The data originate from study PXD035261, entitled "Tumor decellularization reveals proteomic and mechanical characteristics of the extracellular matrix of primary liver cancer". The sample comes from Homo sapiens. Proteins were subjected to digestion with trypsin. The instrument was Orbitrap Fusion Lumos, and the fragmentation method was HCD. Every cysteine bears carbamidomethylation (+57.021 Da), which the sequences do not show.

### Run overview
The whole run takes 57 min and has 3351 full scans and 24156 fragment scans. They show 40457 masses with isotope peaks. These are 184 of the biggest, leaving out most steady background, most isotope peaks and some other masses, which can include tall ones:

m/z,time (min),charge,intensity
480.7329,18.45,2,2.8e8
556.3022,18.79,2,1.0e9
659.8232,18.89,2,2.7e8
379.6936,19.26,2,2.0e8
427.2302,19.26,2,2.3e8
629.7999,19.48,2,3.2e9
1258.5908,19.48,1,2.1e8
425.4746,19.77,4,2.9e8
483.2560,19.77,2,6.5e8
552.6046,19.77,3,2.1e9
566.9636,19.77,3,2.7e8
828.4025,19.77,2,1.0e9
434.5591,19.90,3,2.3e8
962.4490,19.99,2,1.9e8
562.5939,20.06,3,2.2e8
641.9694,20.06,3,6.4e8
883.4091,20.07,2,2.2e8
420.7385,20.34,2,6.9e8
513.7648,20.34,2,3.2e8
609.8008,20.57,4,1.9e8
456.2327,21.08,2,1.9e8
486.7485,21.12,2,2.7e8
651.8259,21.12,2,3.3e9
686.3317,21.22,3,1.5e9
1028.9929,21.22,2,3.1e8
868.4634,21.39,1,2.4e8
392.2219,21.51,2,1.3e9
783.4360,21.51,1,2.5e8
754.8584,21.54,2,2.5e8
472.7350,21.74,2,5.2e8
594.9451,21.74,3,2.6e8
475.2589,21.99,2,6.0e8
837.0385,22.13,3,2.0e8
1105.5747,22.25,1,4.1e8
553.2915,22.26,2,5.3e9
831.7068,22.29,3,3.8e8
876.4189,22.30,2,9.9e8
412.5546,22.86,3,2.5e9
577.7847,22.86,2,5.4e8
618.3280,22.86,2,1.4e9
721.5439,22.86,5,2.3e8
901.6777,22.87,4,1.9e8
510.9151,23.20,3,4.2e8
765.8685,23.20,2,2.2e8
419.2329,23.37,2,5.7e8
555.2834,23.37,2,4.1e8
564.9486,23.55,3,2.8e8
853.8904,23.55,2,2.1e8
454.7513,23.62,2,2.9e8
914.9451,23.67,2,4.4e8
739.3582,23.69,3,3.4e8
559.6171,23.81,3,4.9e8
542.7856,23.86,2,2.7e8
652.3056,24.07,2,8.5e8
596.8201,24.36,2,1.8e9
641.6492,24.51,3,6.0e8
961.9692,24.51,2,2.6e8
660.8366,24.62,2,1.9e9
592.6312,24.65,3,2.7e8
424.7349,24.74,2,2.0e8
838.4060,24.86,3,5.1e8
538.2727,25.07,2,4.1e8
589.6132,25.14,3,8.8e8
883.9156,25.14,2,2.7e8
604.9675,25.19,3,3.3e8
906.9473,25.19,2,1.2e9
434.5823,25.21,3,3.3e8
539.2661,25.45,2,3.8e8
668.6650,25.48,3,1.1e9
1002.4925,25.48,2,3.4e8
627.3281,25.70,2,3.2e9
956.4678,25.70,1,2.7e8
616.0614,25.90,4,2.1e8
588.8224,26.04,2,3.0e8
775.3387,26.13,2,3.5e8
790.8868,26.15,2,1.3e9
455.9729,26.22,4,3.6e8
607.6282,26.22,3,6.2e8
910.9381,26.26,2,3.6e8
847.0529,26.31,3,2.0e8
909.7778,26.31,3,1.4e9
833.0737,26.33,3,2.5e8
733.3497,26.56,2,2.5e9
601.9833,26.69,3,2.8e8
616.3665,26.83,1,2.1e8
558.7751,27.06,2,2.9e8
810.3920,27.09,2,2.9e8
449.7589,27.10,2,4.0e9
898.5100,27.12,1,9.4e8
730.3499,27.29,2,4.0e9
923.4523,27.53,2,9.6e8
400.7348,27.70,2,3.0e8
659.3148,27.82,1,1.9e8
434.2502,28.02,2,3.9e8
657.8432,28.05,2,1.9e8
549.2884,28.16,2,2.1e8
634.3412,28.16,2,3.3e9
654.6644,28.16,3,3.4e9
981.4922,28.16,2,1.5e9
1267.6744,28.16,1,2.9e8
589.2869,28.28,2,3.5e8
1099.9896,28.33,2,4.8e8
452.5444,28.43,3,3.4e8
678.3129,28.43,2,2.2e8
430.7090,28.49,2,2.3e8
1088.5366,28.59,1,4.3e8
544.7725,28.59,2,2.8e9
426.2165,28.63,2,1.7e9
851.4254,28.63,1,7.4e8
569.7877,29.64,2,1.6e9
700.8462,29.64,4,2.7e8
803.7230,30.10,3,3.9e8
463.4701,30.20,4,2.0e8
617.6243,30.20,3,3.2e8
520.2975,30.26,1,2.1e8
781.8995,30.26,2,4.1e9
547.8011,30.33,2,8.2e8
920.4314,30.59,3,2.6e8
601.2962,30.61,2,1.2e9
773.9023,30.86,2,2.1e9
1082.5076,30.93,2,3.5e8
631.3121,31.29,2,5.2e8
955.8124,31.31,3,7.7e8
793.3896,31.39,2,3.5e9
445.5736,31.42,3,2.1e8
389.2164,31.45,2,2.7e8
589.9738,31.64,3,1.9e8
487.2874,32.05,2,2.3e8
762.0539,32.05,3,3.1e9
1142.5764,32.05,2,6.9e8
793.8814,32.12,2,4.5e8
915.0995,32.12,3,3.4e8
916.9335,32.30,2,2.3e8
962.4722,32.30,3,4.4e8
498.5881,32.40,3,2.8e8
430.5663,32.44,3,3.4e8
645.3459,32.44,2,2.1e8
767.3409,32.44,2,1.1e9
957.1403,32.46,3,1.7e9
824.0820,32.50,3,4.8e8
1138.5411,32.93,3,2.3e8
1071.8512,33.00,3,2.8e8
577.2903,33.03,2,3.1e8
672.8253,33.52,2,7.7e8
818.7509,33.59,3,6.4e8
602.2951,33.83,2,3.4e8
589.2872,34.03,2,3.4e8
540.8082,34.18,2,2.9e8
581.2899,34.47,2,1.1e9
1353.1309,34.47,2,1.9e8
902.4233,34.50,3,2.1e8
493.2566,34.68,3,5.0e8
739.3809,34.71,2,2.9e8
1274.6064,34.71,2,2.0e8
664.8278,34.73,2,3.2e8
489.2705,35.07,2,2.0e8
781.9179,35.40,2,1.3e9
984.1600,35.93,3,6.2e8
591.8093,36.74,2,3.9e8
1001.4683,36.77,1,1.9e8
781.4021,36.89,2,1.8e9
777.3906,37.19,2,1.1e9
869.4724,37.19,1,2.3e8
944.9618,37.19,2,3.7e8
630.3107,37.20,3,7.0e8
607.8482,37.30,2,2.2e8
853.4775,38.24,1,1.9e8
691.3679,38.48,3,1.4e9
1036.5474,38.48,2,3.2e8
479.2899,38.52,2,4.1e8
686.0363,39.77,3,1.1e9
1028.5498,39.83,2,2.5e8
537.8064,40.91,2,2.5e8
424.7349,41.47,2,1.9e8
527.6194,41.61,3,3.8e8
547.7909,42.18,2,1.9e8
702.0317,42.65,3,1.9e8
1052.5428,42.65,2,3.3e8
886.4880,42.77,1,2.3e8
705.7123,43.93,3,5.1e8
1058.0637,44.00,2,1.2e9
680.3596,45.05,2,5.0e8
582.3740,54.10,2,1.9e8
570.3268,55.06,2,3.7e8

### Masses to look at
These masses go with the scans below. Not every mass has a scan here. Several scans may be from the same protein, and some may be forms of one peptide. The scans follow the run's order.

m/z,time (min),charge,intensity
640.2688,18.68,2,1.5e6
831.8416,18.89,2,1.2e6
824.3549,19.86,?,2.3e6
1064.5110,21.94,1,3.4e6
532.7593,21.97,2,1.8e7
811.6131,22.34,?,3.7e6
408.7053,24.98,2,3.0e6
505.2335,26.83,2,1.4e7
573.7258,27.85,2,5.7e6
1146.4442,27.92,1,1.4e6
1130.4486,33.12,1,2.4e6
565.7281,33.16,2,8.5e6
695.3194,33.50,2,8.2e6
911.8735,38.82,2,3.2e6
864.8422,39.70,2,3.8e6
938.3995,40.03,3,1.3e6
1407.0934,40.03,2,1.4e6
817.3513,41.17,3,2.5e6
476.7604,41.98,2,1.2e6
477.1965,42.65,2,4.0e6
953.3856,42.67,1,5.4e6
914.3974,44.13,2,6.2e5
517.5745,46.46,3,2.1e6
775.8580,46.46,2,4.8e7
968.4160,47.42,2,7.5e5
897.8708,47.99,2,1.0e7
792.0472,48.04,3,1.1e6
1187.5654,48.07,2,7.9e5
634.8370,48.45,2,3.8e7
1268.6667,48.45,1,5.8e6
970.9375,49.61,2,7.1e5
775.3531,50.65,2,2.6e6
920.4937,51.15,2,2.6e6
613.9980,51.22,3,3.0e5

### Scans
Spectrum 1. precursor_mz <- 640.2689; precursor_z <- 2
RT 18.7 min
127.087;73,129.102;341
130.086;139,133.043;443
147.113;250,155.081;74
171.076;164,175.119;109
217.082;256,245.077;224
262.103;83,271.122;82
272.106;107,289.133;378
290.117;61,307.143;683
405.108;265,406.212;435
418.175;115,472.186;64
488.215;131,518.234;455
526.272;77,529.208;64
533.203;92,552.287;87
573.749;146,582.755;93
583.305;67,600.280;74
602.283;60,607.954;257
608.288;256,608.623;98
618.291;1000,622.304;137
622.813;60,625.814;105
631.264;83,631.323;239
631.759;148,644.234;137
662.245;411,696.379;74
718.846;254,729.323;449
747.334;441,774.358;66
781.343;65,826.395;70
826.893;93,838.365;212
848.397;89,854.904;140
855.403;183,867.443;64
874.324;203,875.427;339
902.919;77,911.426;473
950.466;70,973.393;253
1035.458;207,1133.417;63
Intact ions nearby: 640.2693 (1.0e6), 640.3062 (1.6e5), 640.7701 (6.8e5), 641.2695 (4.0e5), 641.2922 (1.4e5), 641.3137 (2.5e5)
Interpreted peaks: 147.113 y(1) +K; 307.143 y(2) +C; 406.212 y(3) +V; 618.291 y(5) +PD; 747.334 y(6) +E; 875.427 y(7) +K; 1035.458 y(8) +C; 518.234 y(8)^2; 582.755 y(9)^2 +E; 245.077 b(2) +DE; 405.108 b(3) +C; 533.203 b(4) +K; 662.245 b(5) +E; 874.324 b(7) +PD; 973.393 b(8) +V; 1133.417 b(9) +C; 129.102 y(1)-H2O; 130.086 y(1)-NH3; 289.133 y(2)-H2O; 290.117 y(2)-NH3; 600.280 y(5)-H2O; 729.323 y(6)-H2O; 573.749 y(9)-H2O^2; 644.234 b(5)-H2O; 217.082 a(2); 631.264 parent-H2O^2; 631.759 parent-NH3^2; 418.175 int ECK; 472.186 int PDVC; 133.043 C(cam) immonium
Candidate: DECKEPDVCK
Match confidence: 99%
Protein: Fibrillin-1 (FBN1, P35555)

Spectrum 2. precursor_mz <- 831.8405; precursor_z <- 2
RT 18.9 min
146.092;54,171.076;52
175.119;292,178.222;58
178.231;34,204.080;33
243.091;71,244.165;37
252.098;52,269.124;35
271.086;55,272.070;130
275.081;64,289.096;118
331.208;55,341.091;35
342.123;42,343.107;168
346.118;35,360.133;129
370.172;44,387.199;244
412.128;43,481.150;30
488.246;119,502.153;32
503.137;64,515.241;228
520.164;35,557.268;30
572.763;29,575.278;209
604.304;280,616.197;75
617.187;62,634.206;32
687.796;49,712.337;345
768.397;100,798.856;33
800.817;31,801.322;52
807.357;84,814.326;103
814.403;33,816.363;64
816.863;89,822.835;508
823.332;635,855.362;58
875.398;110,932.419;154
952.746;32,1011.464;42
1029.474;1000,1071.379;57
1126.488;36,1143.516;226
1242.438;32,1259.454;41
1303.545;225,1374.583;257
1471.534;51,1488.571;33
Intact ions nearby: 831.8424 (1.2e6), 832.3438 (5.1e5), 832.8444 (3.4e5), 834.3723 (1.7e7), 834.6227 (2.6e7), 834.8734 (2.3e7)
Interpreted peaks: 175.119 y(1) +R; 387.199 y(3) +PD; 488.246 y(4) +T; 575.278 y(5) +S; 712.337 y(6) +H; 875.398 y(7) +Y; 932.419 y(8) +G; 1029.474 y(9) +P; 515.241 y(9)^2; 1143.516 y(10) +N; 1303.545 y(11) +C; 1374.583 y(12) +A; 687.796 y(12)^2; 289.096 b(2) +QC; 360.133 b(3) +A; 520.164 b(4) +C; 634.206 b(5) +N; 1488.571 b(13); 370.172 y(3)-NH3; 557.268 y(5)-H2O; 1011.464 y(9)-H2O; 1126.488 y(10)-NH3; 271.086 b(2)-H2O; 272.070 b(2)-NH3; 342.123 b(3)-H2O; 343.107 b(3)-NH3; 502.153 b(4)-H2O; 503.137 b(4)-NH3; 616.197 b(5)-H2O; 1071.379 b(9)-NH3; 1259.454 b(11)-NH3; 1471.534 b(13)-NH3; 822.835 parent-H2O^2; 823.332 parent-NH3^2; 269.124 int NPG; 275.081 int CN; 346.118 int ACN
Candidate: QCACNPGYHSTPDR
Match confidence: 99%
Protein: Fibrillin-1 (FBN1, P35555)

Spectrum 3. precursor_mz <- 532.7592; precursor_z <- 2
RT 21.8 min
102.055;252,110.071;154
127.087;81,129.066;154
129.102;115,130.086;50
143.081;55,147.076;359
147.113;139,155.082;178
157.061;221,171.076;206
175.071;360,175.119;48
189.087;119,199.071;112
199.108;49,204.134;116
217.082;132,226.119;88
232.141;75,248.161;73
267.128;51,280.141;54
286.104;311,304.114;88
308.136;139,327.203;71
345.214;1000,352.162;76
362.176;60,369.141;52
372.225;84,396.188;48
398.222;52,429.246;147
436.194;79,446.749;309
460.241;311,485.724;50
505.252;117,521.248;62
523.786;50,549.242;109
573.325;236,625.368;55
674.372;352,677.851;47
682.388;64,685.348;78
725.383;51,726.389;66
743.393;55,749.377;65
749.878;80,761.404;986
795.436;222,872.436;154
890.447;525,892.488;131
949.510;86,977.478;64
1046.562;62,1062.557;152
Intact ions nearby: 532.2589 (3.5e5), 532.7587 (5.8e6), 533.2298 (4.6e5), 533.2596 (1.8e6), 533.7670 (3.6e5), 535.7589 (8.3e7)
Interpreted peaks: 147.113 y(1) +K; 248.161 y(2) +T; 345.214 y(3) +P; 460.241 y(4) +D; 573.325 y(5) +L; 674.372 y(6) +T; 761.404 y(7) +S; 890.447 y(8) +E; 977.478 y(9) +S; 175.071 b(2) +SS; 304.114 b(3) +E; 129.102 y(1)-H2O; 130.086 y(1)-NH3; 327.203 y(3)-H2O; 743.393 y(7)-H2O; 872.436 y(8)-H2O; 157.061 b(2)-H2O; 286.104 b(3)-H2O; 147.076 a(2); 171.076 int ST-H2O; 189.087 int ST; 199.071 int SE-H2O; 199.108 int PT; 217.082 int SE; 102.055 E immonium
Candidate: SSESTLDPTK
Match confidence: 99%
Protein: Fibrillin-1 (FBN1, P35555)

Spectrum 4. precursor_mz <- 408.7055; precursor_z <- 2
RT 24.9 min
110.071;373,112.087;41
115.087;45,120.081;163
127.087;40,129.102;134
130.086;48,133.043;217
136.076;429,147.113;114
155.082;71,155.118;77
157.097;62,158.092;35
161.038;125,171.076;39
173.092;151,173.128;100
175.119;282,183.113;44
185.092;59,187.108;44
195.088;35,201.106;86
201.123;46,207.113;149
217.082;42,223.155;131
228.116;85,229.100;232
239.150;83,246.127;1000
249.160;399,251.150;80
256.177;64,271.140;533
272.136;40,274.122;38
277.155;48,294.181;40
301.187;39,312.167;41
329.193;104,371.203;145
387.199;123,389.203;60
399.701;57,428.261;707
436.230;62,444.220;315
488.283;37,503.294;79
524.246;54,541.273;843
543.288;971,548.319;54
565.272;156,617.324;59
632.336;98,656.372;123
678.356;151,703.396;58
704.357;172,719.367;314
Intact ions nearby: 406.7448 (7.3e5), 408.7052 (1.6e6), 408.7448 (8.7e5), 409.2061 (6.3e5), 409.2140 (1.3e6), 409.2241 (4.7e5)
Interpreted peaks: 173.092 y(2) +PG; 329.193 y(3) +R; 428.261 y(4) +V; 543.288 y(5) +D; 656.372 y(6) +I; 274.122 b(2) +CI; 155.082 y(2)-H2O; 312.167 y(3)-NH3; 133.043 a(1); 246.127 a(2); 399.701 parent-H2O^2; 371.203 int DVR; 112.087 R-NH3 immonium
Candidate: CIDVRPG
Match confidence: 99%
Protein: Fibrillin-1 (FBN1, P35555)

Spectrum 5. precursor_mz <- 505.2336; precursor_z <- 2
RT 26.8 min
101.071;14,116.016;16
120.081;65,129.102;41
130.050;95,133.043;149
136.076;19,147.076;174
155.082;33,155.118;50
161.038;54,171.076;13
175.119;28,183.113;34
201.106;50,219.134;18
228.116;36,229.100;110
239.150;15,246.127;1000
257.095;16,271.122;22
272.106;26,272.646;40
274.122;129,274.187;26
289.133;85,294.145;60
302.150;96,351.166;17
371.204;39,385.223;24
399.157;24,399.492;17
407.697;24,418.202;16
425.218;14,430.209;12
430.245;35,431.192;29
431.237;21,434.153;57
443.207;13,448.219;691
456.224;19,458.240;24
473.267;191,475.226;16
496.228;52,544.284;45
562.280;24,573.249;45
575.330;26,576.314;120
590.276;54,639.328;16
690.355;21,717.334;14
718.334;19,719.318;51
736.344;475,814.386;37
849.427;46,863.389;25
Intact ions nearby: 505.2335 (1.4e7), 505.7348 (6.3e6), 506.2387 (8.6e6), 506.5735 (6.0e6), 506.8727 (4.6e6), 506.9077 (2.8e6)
Interpreted peaks: 147.076 y(1) +Q; 294.145 y(2) +F; 351.166 y(3) +G; 448.219 y(4) +P; 576.314 y(5) +K; 736.344 y(6) +C; 849.427 y(7) +I; 425.218 y(7)^2; 274.122 b(2) +CI; 434.153 b(3) +C; 863.389 b(7); 130.050 y(1)-NH3; 430.209 y(4)-H2O; 431.192 y(4)-NH3; 719.318 y(6)-NH3; 133.043 a(1); 246.127 a(2); 496.228 parent-H2O^2; 155.082 int PG; 289.133 int CK; 302.150 int PGF; 430.245 int KPGF; 443.207 int CKPG; 101.071 Q immonium; 120.081 F immonium
Candidate: CICKPGFQ
Match confidence: 99%
Protein: Fibrillin-1 (FBN1, P35555)

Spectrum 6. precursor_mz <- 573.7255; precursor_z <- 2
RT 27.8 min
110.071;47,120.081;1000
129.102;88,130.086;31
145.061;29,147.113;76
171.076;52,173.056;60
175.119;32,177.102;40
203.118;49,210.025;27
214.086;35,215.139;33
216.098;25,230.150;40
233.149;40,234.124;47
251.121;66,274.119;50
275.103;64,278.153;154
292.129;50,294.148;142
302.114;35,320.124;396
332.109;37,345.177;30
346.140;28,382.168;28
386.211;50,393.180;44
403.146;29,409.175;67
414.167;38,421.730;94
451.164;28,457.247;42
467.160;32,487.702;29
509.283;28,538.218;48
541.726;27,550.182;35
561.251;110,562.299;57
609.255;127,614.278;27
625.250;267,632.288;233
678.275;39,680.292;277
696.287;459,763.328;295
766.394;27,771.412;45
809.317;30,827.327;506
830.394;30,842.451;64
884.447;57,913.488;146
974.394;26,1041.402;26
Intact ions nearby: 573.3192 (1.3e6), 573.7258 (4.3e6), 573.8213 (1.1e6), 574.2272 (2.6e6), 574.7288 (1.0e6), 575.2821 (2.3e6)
Interpreted peaks: 147.113 y(1) +K; 294.148 y(2) +M(ox); 409.175 y(3) +D; 538.218 y(4) +E; 625.250 y(5) +S; 696.287 y(6) +A; 827.327 y(7) +M; 414.167 y(7)^2; 974.394 y(8) +F; 487.702 y(8)^2; 173.056 b(2) +DG; 320.124 b(3) +F; 451.164 b(4) +M; 129.102 y(1)-H2O; 130.086 y(1)-NH3; 230.150 y(2)-CH4SO; 345.177 y(3)-CH4SO; 561.251 y(5)-CH4SO; 632.288 y(6)-CH4SO; 678.275 y(6)-H2O; 763.328 y(7)-CH4SO; 809.317 y(7)-H2O; 382.168 y(7)-CH4SO^2; 302.114 b(3)-H2O; 145.061 a(2); 292.129 a(3); 541.726 parent-CH4SO^2; 332.109 int SED; 403.146 int ASED; 120.081 F immonium
Candidate: DGFMASEDM(ox)K
Match confidence: 99%
Protein: Fibrillin-1 (FBN1, P35555)

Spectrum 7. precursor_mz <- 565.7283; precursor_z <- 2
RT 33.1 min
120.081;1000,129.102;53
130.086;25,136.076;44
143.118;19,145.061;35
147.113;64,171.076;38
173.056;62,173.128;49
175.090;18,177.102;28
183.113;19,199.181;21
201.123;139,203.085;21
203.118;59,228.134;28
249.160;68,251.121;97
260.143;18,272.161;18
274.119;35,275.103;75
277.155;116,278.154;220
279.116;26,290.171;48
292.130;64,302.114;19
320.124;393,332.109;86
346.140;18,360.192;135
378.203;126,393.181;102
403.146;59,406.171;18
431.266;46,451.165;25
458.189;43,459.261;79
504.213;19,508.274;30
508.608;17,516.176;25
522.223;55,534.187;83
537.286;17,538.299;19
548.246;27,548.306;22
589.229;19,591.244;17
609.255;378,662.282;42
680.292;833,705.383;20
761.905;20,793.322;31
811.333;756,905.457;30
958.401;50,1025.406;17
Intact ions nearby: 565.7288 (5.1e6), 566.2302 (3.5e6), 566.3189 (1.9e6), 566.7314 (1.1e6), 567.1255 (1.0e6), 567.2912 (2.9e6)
Against scan 6, the neutral mass is about 15.99 Da lighter. The peaks in common include scan 6's b(2), b(3), b(4) and y(1). Shifted by that mass: scan 6's y(2) to 278.154, y(3) to 393.181, y(4) to 522.223, y(5) to 609.255, y(6) to 680.292.
Interpreted peaks: 147.113 y(1) +K; 278.154 y(2) +M; 393.181 y(3) +D; 522.223 y(4) +E; 609.255 y(5) +S; 680.292 y(6) +A; 811.333 y(7) +M; 406.171 y(7)^2; 958.401 y(8) +F; 173.056 b(2) +DG; 320.124 b(3) +F; 451.165 b(4) +M; 129.102 y(1)-H2O; 130.086 y(1)-NH3; 260.143 y(2)-H2O; 504.213 y(4)-H2O; 591.244 y(5)-H2O; 662.282 y(6)-H2O; 793.322 y(7)-H2O; 302.114 b(3)-H2O; 145.061 a(2); 292.130 a(3); 175.090 int MA-CO; 203.085 int MA; 251.121 int FM-CO; 279.116 int FM; 332.109 int SED; 403.146 int ASED; 120.081 F immonium
Candidate: DGFMASEDMK
Match confidence: 99%
Protein: Fibrillin-1 (FBN1, P35555)

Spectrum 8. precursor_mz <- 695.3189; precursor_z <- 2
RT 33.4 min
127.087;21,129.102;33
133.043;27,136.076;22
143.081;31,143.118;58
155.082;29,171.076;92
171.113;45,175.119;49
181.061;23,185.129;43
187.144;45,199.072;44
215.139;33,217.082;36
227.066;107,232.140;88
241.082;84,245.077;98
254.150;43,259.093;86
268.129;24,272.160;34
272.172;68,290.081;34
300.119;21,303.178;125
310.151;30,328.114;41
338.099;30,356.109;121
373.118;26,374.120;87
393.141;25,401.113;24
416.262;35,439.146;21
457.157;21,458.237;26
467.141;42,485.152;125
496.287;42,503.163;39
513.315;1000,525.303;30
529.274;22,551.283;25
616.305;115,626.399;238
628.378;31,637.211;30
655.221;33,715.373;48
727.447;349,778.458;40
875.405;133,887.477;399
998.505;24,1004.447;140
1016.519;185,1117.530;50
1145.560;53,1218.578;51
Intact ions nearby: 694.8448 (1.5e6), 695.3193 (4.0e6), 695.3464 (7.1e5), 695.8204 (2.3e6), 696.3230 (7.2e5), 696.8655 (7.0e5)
Interpreted peaks: 175.119 y(1) +R; 232.140 y(2) +G; 303.178 y(3) +A; 416.262 y(4) +I; 513.315 y(5) +P; 626.399 y(6) +L; 727.447 y(7) +T; 887.477 y(8) +C; 1016.519 y(9) +E; 1145.560 y(10) +E; 245.077 b(2) +ED; 374.120 b(3) +E; 503.163 b(4) +E; 496.287 y(5)-NH3; 998.505 y(9)-H2O; 227.066 b(2)-H2O; 356.109 b(3)-H2O; 485.152 b(4)-H2O; 217.082 a(2); 185.129 int IA; 187.144 int TL-CO; 215.139 int TL; 241.082 int EE-H2O; 259.093 int EE; 290.081 int EC; 133.043 C(cam) immonium
Candidate: EDEECTLPIAGR
Match confidence: 99%
Protein: Fibrillin-1 (FBN1, P35555)

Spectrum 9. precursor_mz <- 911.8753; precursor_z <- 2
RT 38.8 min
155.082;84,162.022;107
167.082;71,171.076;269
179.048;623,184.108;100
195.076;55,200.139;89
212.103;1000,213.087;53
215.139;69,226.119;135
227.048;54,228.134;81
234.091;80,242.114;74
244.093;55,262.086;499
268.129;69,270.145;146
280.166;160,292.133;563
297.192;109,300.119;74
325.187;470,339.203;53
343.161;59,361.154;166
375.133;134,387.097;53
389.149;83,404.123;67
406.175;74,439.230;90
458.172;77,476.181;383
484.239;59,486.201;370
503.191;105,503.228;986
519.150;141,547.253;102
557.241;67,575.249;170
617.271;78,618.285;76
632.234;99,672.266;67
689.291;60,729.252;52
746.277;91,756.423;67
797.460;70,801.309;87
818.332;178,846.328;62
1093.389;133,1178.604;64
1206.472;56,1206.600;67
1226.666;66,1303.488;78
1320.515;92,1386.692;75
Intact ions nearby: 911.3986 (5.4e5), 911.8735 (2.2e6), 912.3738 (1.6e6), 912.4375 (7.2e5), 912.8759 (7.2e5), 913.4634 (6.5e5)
Interpreted peaks: 179.048 y(1) +C; 292.133 y(2) +I; 406.175 y(3) +N; 503.228 y(4) +P; 617.271 y(5) +N; 262.086 b(2) +TC; 361.154 b(3) +V; 476.181 b(4) +D; 575.249 b(5) +V; 689.291 b(6) +N; 818.332 b(7) +E; 1093.389 b(9) +CD; 1206.472 b(10) +L; 1320.515 b(11) +N; 389.149 y(3)-NH3; 486.201 y(4)-NH3; 458.172 b(4)-H2O; 557.241 b(5)-H2O; 672.266 b(6)-NH3; 801.309 b(7)-NH3; 1303.488 b(11)-NH3; 234.091 a(2); 547.253 a(5); 184.108 int NP-CO; 200.139 int LN-CO; 212.103 int NP; 228.134 int LN; 244.093 int NE; 325.187 int LNP; 343.161 int VNE; 375.133 int CVD; 404.123 int NEC; 439.230 int LNPN; 503.191 int VNEC; 519.150 int NECD
Candidate: TCVDVNECDLNPNIC
Match confidence: 99%
Protein: Fibrillin-1 (FBN1, P35555)

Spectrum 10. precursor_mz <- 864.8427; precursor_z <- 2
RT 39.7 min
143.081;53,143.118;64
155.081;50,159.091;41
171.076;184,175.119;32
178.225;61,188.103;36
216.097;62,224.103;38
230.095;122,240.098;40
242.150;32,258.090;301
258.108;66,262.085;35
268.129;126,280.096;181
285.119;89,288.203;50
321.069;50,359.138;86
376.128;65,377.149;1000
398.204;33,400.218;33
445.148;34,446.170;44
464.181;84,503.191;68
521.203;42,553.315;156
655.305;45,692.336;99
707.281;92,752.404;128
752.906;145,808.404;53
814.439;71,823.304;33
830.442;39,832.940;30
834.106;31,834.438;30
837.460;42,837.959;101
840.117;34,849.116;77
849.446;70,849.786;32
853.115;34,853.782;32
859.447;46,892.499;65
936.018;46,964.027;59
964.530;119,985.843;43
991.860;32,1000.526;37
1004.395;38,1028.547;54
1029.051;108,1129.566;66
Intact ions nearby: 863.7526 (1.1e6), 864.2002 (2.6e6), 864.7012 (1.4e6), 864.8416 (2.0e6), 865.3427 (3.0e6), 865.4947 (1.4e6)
Interpreted peaks: 280.096 y(2) +CT; 377.149 y(3) +P; 464.181 y(4) +S; 521.203 y(5) +G; 707.281 y(6) +W; 216.097 b(2) +SQ; 376.128 b(3) +C; 823.304 b(7); 262.085 y(2)-H2O; 359.138 y(3)-H2O; 446.170 y(4)-H2O; 503.191 y(5)-H2O; 1004.395 b(10)-H2O; 188.103 a(2); 242.150 int LGA; 159.091 W immonium
Candidate: SQCCSSLGAAWGSPCT
Match confidence: 99%
Protein: Fibrillin-1 (FBN1, P35555)

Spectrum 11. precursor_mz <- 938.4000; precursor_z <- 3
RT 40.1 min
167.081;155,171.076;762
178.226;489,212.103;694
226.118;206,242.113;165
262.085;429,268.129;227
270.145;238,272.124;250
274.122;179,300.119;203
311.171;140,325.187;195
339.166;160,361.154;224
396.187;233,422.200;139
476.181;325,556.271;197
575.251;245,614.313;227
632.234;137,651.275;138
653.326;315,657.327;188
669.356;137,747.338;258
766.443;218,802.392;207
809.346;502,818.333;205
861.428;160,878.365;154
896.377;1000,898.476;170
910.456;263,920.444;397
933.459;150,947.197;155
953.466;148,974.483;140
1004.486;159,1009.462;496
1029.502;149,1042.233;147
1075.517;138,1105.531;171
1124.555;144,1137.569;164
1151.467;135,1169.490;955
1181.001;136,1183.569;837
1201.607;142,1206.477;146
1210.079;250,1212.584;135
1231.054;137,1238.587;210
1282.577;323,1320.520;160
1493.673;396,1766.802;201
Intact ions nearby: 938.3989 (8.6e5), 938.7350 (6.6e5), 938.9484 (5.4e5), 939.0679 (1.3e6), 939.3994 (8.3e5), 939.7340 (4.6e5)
Against scan 9, the neutral mass is about 990.44 Da heavier. Recurring here: scan 9's b(2), b(3), b(4), b(5), b(7), b(10) and b(11). Moved by the same mass: scan 9's y(1) to 1169.490 (y(10) here), y(2) to 1282.577 (y(11) here), y(4) to 1493.673 (y(13) here).
Interpreted peaks: 651.275 y(5); 809.346 y(7) +GT; 896.377 y(8) +S; 1009.462 y(9) +L; 1169.490 y(10) +C; 1282.577 y(11) +I; 1493.673 y(13) +PN; 747.338 y(13)^2; 262.085 b(2) +TC; 361.154 b(3) +V; 476.181 b(4) +D; 575.251 b(5) +V; 818.333 b(7) +NE; 1206.477 b(10) +CDL; 1320.520 b(11) +N; 878.365 y(8)-H2O; 325.187 int LNP
Candidate: TCVDVNECDLNPNICLSGTCENTK
Match confidence: 99%
Protein: Fibrillin-1 (FBN1, P35555)

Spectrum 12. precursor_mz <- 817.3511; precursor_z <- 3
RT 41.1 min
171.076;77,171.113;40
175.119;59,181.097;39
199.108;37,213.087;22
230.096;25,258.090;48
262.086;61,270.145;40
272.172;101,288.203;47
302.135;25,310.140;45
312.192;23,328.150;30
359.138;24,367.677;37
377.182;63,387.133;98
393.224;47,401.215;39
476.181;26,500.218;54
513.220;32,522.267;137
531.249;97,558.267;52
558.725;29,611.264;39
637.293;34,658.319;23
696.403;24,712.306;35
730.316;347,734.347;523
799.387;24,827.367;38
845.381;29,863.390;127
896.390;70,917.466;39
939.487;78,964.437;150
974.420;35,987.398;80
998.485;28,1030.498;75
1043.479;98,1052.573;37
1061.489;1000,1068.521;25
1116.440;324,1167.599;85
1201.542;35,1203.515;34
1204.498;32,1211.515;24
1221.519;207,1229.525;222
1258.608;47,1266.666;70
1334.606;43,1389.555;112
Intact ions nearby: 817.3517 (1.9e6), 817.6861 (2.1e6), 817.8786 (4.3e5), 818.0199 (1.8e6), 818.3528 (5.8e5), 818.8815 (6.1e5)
Interpreted peaks: 175.119 y(1) +R; 393.224 y(3) +AF; 522.267 y(4) +E; 637.293 y(5) +D; 734.347 y(6) +P; 367.677 y(6)^2; 863.390 y(7) +E; 964.437 y(8) +T; 1061.489 y(9) +P; 531.249 y(9)^2; 1221.519 y(10) +C; 611.264 y(10)^2; 1334.606 y(11) +L; 558.267 b(5); 730.316 b(7) +GD; 827.367 b(8) +P; 987.398 b(9) +C; 1116.440 b(10) +E; 558.725 b(10)^2; 1229.525 b(11) +L; 1389.555 b(12) +C; 845.381 y(7)-H2O; 1043.479 y(9)-H2O; 1203.515 y(10)-H2O; 1204.498 y(10)-NH3; 712.306 b(7)-H2O; 1211.515 b(11)-H2O; 171.113 int PT-CO; 181.097 int PT-H2O; 199.108 int PT; 213.087 int DP; 230.096 int PC-CO; 258.090 int PC; 310.140 int PTE-H2O; 328.150 int PTE; 359.138 int CPT; 387.133 int PCE; 500.218 int PCEL
Candidate: KGEGWGDPCELCPTEPDEAFR
Match confidence: 99%
Protein: Fibrillin-1 (FBN1, P35555)

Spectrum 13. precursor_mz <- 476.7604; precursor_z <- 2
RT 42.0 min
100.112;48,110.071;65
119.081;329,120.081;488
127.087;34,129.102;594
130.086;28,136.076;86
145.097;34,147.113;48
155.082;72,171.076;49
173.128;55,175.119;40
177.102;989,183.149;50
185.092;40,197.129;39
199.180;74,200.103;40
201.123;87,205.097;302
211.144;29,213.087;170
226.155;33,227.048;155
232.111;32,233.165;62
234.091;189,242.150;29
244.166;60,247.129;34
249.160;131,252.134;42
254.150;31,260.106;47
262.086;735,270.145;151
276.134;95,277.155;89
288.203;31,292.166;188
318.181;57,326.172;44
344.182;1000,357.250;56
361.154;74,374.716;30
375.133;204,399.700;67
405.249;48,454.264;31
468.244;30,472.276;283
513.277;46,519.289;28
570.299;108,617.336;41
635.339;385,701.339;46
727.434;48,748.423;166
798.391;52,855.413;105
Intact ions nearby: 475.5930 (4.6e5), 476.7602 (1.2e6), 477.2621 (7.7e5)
Interpreted peaks: 247.129 y(2) +DL; 344.182 y(3) +P; 472.276 y(4) +K; 635.339 y(5) +Y; 748.423 y(6) +I; 374.716 y(6)^2; 205.097 b(2) +GF; 318.181 b(3) +I; 326.172 y(3)-H2O; 454.264 y(4)-H2O; 617.336 y(5)-H2O; 177.102 a(2); 468.244 parent-NH3^2; 185.092 int PD-CO; 213.087 int PD; 226.155 int KP; 249.160 int IY-CO; 277.155 int IY; 292.166 int YK; 405.249 int IYK; 120.081 F immonium; 136.076 Y immonium
Candidate: GFIYKPDL
Match confidence: 98%
Protein: Fibrillin-1 (FBN1, P35555)

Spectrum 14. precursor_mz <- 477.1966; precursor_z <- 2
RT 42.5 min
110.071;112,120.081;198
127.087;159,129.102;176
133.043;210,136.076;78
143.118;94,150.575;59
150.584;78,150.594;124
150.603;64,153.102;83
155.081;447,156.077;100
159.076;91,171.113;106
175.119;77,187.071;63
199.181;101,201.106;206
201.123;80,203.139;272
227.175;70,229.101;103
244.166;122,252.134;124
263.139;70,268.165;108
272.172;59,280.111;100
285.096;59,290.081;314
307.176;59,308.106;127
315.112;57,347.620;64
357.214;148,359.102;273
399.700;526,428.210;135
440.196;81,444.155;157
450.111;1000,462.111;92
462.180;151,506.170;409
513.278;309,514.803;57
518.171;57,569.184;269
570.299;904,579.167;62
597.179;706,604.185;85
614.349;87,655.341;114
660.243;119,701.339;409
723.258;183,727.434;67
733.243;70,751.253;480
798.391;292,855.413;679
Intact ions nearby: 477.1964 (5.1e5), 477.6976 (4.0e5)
Interpreted peaks: 203.139 y(2) +LA; 357.214 y(4) +PG; 290.081 b(2) +CE; 450.111 b(3) +C; 597.179 b(4) +F; 751.253 b(6) +PG; 579.167 b(4)-H2O; 733.243 b(6)-H2O; 133.043 a(1); 569.184 a(4); 723.258 a(6); 268.165 int PGL; 462.180 int CFPG; 120.081 F immonium
Candidate: CECFPGLA
Match confidence: 90%
Protein: Fibrillin-1 (FBN1, P35555)

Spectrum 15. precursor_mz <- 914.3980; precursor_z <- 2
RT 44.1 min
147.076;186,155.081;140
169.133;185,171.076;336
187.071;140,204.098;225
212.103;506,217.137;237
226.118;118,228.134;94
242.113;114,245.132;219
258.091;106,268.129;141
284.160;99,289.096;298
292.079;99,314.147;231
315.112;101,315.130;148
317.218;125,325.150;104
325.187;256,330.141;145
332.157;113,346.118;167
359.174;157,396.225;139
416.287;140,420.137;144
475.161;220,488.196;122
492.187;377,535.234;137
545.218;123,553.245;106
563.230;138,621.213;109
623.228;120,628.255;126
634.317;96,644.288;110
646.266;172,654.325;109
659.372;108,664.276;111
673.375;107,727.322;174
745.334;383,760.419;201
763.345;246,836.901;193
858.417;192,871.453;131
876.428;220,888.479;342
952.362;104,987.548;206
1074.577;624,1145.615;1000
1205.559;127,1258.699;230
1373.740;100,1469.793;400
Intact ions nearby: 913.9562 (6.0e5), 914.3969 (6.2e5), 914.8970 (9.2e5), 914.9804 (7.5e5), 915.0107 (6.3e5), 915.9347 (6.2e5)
Interpreted peaks: 147.076 y(1) +Q; 204.098 y(2) +G; 332.157 y(3) +Q; 492.187 y(4) +C; 623.228 y(5) +M; 952.362 y(8) +SNQ; 563.230 b(5); 664.276 b(6) +T; 763.345 b(7) +V; 876.428 b(8) +I; 1205.559 b(11) +SNQ; 187.071 y(2)-NH3; 314.147 y(3)-H2O; 315.130 y(3)-NH3; 475.161 y(4)-NH3; 545.218 b(5)-H2O; 646.266 b(6)-H2O; 745.334 b(7)-H2O; 858.417 b(8)-H2O; 228.134 a(3); 535.234 a(5); 315.112 int GPC; 330.141 int SNQ; 346.118 int CQG; 420.137 int QMC
Candidate: TGPCFTVISNQMCQGQ
Match confidence: 99%
Protein: Fibrillin-1 (FBN1, P35555)

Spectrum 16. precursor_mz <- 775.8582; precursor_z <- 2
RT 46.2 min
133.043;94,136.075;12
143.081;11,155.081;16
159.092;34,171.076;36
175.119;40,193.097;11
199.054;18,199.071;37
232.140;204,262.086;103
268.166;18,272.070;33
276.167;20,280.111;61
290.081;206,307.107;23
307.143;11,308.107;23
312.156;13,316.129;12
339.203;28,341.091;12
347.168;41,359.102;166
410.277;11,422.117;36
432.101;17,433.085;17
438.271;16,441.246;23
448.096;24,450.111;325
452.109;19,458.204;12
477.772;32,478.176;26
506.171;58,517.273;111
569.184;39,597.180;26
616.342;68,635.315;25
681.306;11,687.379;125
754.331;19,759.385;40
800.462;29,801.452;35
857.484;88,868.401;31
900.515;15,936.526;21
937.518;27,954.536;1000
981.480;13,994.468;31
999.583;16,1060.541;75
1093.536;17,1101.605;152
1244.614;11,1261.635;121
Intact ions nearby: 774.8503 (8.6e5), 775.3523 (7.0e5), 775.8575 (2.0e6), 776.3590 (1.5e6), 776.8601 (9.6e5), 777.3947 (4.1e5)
Compared with scan 14, this peptide measures about 597.32 Da heavier. Recurring here: scan 14's b(2), b(3) and b(4). Moved by the same mass: that scan's y(2) to 800.462 (y(8) here), y(4) to 954.536 (y(10) here).
Interpreted peaks: 175.119 y(1) +R; 232.140 y(2) +G; 347.168 y(3) +D; 517.273 y(5) +GL; 616.342 y(6) +V; 687.379 y(7) +A; 800.462 y(8) +L; 857.484 y(9) +G; 954.536 y(10) +P; 477.772 y(10)^2; 1101.605 y(11) +F; 1261.635 y(12) +C; 290.081 b(2) +CE; 450.111 b(3) +C; 597.180 b(4) +F; 936.526 y(10)-H2O; 937.518 y(10)-NH3; 1244.614 y(12)-NH3; 272.070 b(2)-H2O; 432.101 b(3)-H2O; 133.043 a(1); 262.086 a(2); 422.117 a(3); 569.184 a(4); 155.081 int PG; 268.166 int PGL; 280.111 int CF-CO; 308.107 int CF; 339.203 int PGLA; 438.271 int PGLAV
Candidate: CECFPGLAVGLDGR
Match confidence: 99%
Protein: Fibrillin-1 (FBN1, P35555)

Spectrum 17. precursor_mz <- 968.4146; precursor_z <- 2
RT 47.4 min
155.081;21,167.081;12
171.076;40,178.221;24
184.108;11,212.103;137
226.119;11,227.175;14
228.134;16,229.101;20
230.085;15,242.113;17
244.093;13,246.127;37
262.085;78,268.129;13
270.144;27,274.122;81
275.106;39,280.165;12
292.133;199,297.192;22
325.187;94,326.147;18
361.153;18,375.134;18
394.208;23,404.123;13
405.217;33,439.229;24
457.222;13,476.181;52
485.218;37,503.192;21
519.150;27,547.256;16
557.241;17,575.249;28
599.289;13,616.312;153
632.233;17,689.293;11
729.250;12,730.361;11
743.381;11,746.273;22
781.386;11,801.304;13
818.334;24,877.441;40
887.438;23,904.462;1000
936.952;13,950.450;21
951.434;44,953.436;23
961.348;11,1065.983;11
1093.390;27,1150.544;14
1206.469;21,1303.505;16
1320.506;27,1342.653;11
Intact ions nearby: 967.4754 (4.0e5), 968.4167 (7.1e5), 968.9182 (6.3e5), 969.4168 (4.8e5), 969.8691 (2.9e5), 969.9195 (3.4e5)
Compared with scan 9, the neutral mass is about 113.08 Da heavier. Shared peaks include that scan's b(2), b(3), b(4), b(5), b(6), b(7), b(9) and b(10). Shifted by that mass: scan 9's y(1) to 292.133 (y(2) here), y(2) to 405.217 (y(3) here), y(4) to 616.312 (y(5) here), y(5) to 730.361 (y(6) here).
Interpreted peaks: 292.133 y(2) +CL; 405.217 y(3) +I; 616.312 y(5) +PN; 730.361 y(6) +N; 262.085 b(2) +TC; 361.153 b(3) +V; 476.181 b(4) +D; 575.249 b(5) +V; 689.293 b(6) +N; 818.334 b(7) +E; 1093.390 b(9) +CD; 1206.469 b(10) +L; 274.122 y(2)-H2O; 599.289 y(5)-NH3; 557.241 b(5)-H2O; 801.304 b(7)-NH3; 547.256 a(5); 325.187 int LNP; 326.147 int NPN; 375.134 int CVD; 404.123 int NEC; 439.229 int LNPN; 485.218 int PNIC; 503.192 int VNEC; 519.150 int NECD
Candidate: TCVDVNECDLNPNICL
Match confidence: 99%
Protein: Fibrillin-1 (FBN1, P35555)

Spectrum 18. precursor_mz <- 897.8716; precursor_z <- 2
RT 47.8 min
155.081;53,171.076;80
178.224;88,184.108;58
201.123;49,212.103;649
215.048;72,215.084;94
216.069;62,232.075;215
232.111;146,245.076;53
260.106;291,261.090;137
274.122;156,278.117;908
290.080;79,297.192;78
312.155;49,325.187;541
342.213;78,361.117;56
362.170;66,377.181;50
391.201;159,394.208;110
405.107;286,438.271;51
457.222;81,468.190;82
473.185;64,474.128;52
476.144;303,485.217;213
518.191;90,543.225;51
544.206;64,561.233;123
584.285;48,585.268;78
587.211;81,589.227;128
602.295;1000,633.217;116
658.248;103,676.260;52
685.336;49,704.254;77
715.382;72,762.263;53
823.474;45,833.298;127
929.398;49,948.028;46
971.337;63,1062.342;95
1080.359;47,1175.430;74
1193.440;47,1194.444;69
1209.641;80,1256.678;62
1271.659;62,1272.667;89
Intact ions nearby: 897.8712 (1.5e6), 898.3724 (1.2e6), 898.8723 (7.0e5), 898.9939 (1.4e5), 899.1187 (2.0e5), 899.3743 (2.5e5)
Interpreted peaks: 278.117 y(2) +CV; 391.201 y(3) +I; 602.295 y(5) +PN; 715.382 y(6) +L; 232.075 b(2) +AC; 361.117 b(3) +E; 476.144 b(4) +D; 589.227 b(5) +I; 704.254 b(6) +D; 833.298 b(7) +E; 1080.359 b(9) +CS; 1193.440 b(10) +L; 260.106 y(2)-H2O; 585.268 y(5)-NH3; 1062.342 b(9)-H2O; 1175.430 b(10)-H2O; 561.233 a(5); 676.260 a(6); 325.187 int LPN; 405.107 int CED; 438.271 int LPNI; 473.185 int EDID; 485.217 int PNIC; 518.191 int CEDI
Candidate: ACEDIDECSLPNICV
Match confidence: 99%
Protein: Fibrillin-1 (FBN1, P35555)

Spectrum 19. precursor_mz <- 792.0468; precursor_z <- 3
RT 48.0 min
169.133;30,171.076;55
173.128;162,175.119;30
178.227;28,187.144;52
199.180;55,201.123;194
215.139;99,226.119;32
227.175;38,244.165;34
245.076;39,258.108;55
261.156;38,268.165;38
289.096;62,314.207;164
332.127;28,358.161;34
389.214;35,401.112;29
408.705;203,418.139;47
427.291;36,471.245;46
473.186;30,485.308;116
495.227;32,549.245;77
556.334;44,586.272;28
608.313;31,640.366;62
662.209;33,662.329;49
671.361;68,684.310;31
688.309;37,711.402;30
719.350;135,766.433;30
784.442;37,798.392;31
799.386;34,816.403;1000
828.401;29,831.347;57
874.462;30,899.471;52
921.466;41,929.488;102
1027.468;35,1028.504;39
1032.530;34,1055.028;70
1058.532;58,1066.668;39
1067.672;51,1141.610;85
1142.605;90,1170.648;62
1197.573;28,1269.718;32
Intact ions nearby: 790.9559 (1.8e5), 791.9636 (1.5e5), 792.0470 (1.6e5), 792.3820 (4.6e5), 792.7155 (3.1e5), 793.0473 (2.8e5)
Interpreted peaks: 261.156 y(3) +GGK; 389.214 y(4) +Q; 549.245 y(5) +C; 662.329 y(6) +L; 719.350 y(7) +G; 816.403 y(8) +P; 408.705 y(8)^2; 929.488 y(9) +L; 1058.532 y(10) +E; 201.123 b(2) +TV; 314.207 b(3) +I; 427.291 b(4) +L; 556.334 b(5) +E; 671.361 b(6) +D; 784.442 b(7) +I; 899.471 b(8) +D; 766.433 b(7)-H2O; 173.128 a(2); 199.180 int IL-CO; 227.175 int IL; 245.076 int ED; 258.108 int QE; 268.165 int LPG; 289.096 int CQ; 358.161 int LED; 418.139 int ECQ; 471.245 int ILED; 473.186 int EDID
Candidate: TVILEDIDECQELPGLCQGGK
Match confidence: 99%
Protein: Fibrillin-1 (FBN1, P35555)

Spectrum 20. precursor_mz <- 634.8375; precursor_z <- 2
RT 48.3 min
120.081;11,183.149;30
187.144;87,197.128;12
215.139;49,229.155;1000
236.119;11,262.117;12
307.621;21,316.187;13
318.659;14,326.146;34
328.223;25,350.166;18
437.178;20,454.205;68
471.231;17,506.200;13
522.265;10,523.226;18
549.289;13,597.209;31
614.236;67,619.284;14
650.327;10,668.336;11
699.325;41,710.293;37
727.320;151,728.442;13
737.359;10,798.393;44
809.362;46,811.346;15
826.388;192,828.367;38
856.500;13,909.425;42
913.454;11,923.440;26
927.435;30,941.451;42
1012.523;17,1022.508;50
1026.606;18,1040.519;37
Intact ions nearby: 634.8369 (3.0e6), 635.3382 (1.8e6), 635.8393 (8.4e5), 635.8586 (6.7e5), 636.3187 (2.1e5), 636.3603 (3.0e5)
Interpreted peaks: 229.155 y(2) +PI; 328.223 y(3) +V; 215.139 b(2) +TL; 668.336 b(7); 828.367 b(8) +C; 941.451 b(9) +I; 1040.519 b(10) +V; 197.128 b(2)-H2O; 522.265 b(6)-H2O; 650.327 b(7)-H2O; 811.346 b(8)-NH3; 923.440 b(9)-H2O; 1022.508 b(10)-H2O; 187.144 a(2); 913.454 a(9); 1012.523 a(10); 326.146 int PGGN; 454.205 int PGGNQ; 614.236 int PGGNQC
Candidate: TLPGGNQCIVPI
Match confidence: 90%
Protein: Fibrillin-1 (FBN1, P35555) (or a close relative)

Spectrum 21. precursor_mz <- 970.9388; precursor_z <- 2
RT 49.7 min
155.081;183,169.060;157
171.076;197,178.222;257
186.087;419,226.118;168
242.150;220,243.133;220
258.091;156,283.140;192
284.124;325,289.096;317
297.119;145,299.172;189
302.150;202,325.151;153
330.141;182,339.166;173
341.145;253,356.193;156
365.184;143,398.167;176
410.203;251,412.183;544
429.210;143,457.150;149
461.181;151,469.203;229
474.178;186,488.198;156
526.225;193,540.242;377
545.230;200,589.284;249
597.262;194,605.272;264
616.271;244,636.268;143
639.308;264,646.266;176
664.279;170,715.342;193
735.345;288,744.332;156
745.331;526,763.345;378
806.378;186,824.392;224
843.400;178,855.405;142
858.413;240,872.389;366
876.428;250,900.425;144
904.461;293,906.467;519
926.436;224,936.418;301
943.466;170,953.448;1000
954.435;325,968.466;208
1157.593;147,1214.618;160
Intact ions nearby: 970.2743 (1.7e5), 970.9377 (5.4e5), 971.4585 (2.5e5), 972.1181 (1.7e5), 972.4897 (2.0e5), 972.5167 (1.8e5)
Relative to scan 15, the neutral mass is about 113.08 Da heavier. The peaks in common include scan 15's b(6), b(7) and b(8). Moved by the same mass: scan 15's y(4) to 605.272 (y(5) here).
Interpreted peaks: 605.272 y(5); 664.279 b(6); 763.345 b(7) +V; 876.428 b(8) +I; 242.150 y(2)-H2O; 243.133 y(2)-NH3; 299.172 y(3)-H2O; 646.266 b(6)-H2O; 745.331 b(7)-H2O; 858.413 b(8)-H2O; 735.345 a(7)
Candidate: TGPCFTVISNQMCQGQL
Match confidence: 90%
Protein: Fibrillin-1 (FBN1, P35555)

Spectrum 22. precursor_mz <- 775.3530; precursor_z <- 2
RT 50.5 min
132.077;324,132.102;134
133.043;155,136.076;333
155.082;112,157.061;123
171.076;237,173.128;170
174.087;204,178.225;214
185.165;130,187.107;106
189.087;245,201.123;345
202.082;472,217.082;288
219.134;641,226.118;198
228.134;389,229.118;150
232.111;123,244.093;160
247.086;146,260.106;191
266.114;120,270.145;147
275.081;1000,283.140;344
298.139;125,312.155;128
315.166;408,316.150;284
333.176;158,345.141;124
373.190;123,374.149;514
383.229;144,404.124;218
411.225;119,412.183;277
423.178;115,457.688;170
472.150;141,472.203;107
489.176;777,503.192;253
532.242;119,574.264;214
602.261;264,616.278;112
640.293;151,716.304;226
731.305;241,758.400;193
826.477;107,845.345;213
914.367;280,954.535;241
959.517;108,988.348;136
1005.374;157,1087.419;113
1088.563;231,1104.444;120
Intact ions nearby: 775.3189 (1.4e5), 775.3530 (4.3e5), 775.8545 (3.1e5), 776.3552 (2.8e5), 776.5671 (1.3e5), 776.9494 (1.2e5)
Interpreted peaks: 132.102 y(1) +L; 219.134 y(2) +S; 333.176 y(3) +N; 275.081 b(2) +NC; 374.149 b(3) +V; 489.176 b(4) +D; 602.261 b(5) +I; 716.304 b(6) +N; 845.345 b(7) +E; 1005.374 b(8) +C; 1104.444 b(9) +V; 201.123 y(2)-H2O; 315.166 y(3)-H2O; 316.150 y(3)-NH3; 472.150 b(4)-NH3; 988.348 b(8)-NH3; 1087.419 b(9)-NH3; 247.086 a(2); 574.264 a(5); 373.190 int CVL; 404.124 int NEC; 472.203 int DINE; 503.192 int NECV; 133.043 C(cam) immonium
Candidate: NCVDINECVLNSL
Match confidence: 99%
Protein: Fibrillin-1 (FBN1, P35555)

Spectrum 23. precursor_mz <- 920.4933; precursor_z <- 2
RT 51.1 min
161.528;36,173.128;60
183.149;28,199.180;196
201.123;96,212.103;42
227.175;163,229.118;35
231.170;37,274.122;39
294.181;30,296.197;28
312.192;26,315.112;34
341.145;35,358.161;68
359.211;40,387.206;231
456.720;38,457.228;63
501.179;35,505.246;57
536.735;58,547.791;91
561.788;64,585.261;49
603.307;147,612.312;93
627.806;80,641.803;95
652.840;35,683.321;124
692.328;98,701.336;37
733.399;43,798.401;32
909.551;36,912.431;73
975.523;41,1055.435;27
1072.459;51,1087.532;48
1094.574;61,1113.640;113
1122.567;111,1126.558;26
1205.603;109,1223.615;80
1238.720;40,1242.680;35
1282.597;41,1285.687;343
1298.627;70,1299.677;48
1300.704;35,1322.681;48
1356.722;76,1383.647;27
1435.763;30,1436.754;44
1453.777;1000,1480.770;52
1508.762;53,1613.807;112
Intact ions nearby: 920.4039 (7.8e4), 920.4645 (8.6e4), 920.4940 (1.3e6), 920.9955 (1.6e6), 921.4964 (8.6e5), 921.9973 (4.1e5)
Interpreted peaks: 231.170 y(2) +VI; 909.551 y(8); 1113.640 y(10) +GF; 1242.680 y(11) +E; 1356.722 y(13) +GG; 1453.777 y(14) +P; 1613.807 y(15) +C; 227.175 b(2) +IL; 387.206 b(3) +C; 1087.532 b(10); 1298.627 b(12) +PN; 1508.762 b(14) +PI; 1435.763 y(14)-H2O; 1436.754 y(14)-NH3; 798.401 y(15)-H2O^2; 199.180 a(2); 359.211 a(3); 1480.770 a(14); 173.128 int TV-CO; 201.123 int TV; 212.103 int PN; 274.122 int LC; 294.181 int PIT-H2O; 312.192 int PIT; 315.112 int CPG; 341.145 int PGGE
Candidate: ILCPGGEGFRPNPITVI
Match confidence: 99%
Protein: Fibrillin-1 (FBN1, P35555)

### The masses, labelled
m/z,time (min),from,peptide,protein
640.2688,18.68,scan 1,DECKEPDVCK,FBN1
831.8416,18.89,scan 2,QCACNPGYHSTPDR,FBN1
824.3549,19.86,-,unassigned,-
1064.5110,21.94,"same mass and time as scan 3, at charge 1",SSESTLDPTK,FBN1
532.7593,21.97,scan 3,SSESTLDPTK,FBN1
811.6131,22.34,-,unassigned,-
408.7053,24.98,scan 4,CIDVRPG,FBN1
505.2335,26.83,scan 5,CICKPGFQ,FBN1
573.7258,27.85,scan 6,DGFMASEDM(ox)K,FBN1
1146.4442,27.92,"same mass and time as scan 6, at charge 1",DGFMASEDM(ox)K,FBN1
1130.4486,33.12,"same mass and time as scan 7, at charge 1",DGFMASEDMK,FBN1
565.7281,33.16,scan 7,DGFMASEDMK,FBN1
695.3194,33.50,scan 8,EDEECTLPIAGR,FBN1
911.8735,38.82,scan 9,TCVDVNECDLNPNIC,FBN1
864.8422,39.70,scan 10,SQCCSSLGAAWGSPCT,FBN1
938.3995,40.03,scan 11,TCVDVNECDLNPNICLSGTCENTK,FBN1
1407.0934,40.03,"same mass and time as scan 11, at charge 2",TCVDVNECDLNPNICLSGTCENTK,FBN1
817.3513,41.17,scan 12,KGEGWGDPCELCPTEPDEAFR,FBN1
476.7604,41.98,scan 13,GFIYKPDL,FBN1
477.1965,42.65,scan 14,CECFPGLA,FBN1
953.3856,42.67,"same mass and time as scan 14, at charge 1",CECFPGLA,FBN1
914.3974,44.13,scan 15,TGPCFTVISNQMCQGQ,FBN1
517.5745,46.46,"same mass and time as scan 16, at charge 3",CECFPGLAVGLDGR,FBN1
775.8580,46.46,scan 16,CECFPGLAVGLDGR,FBN1
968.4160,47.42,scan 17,TCVDVNECDLNPNICL,FBN1
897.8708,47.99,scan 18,ACEDIDECSLPNICV,FBN1
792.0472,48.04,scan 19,TVILEDIDECQELPGLCQGGK,FBN1
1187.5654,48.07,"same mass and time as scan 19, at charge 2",TVILEDIDECQELPGLCQGGK,FBN1
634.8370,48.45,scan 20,TLPGGNQCIVPI,FBN1 (or a close relative)
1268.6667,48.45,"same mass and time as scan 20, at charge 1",TLPGGNQCIVPI,FBN1 (or a close relative)
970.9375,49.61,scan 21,TGPCFTVISNQMCQGQL,FBN1
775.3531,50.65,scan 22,NCVDINECVLNSL,FBN1
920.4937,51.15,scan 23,ILCPGGEGFRPNPITVI,FBN1
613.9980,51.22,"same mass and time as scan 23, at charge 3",ILCPGGEGFRPNPITVI,FBN1

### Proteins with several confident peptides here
- Scans 1, 2, 3, 4, 5, 6, 7, 8, 9, 10, 11, 12, 13, 14, 15, 16, 17, 18, 19, 20, 21, 22 and 23: 22 peptides of Fibrillin-1 (FBN1, P35555). These scans cover residues 73-84, 183-199, 328-334, 596-603, 637-650, 762-774, 795-802, 833-842, 873-888, 963-974, 1179-1192, 1267-1300, 1443-1457, 1587-1621, 2088-2108 and 2129-2138 of its 2871 residues. 1 of the peptides could also come from a close relative.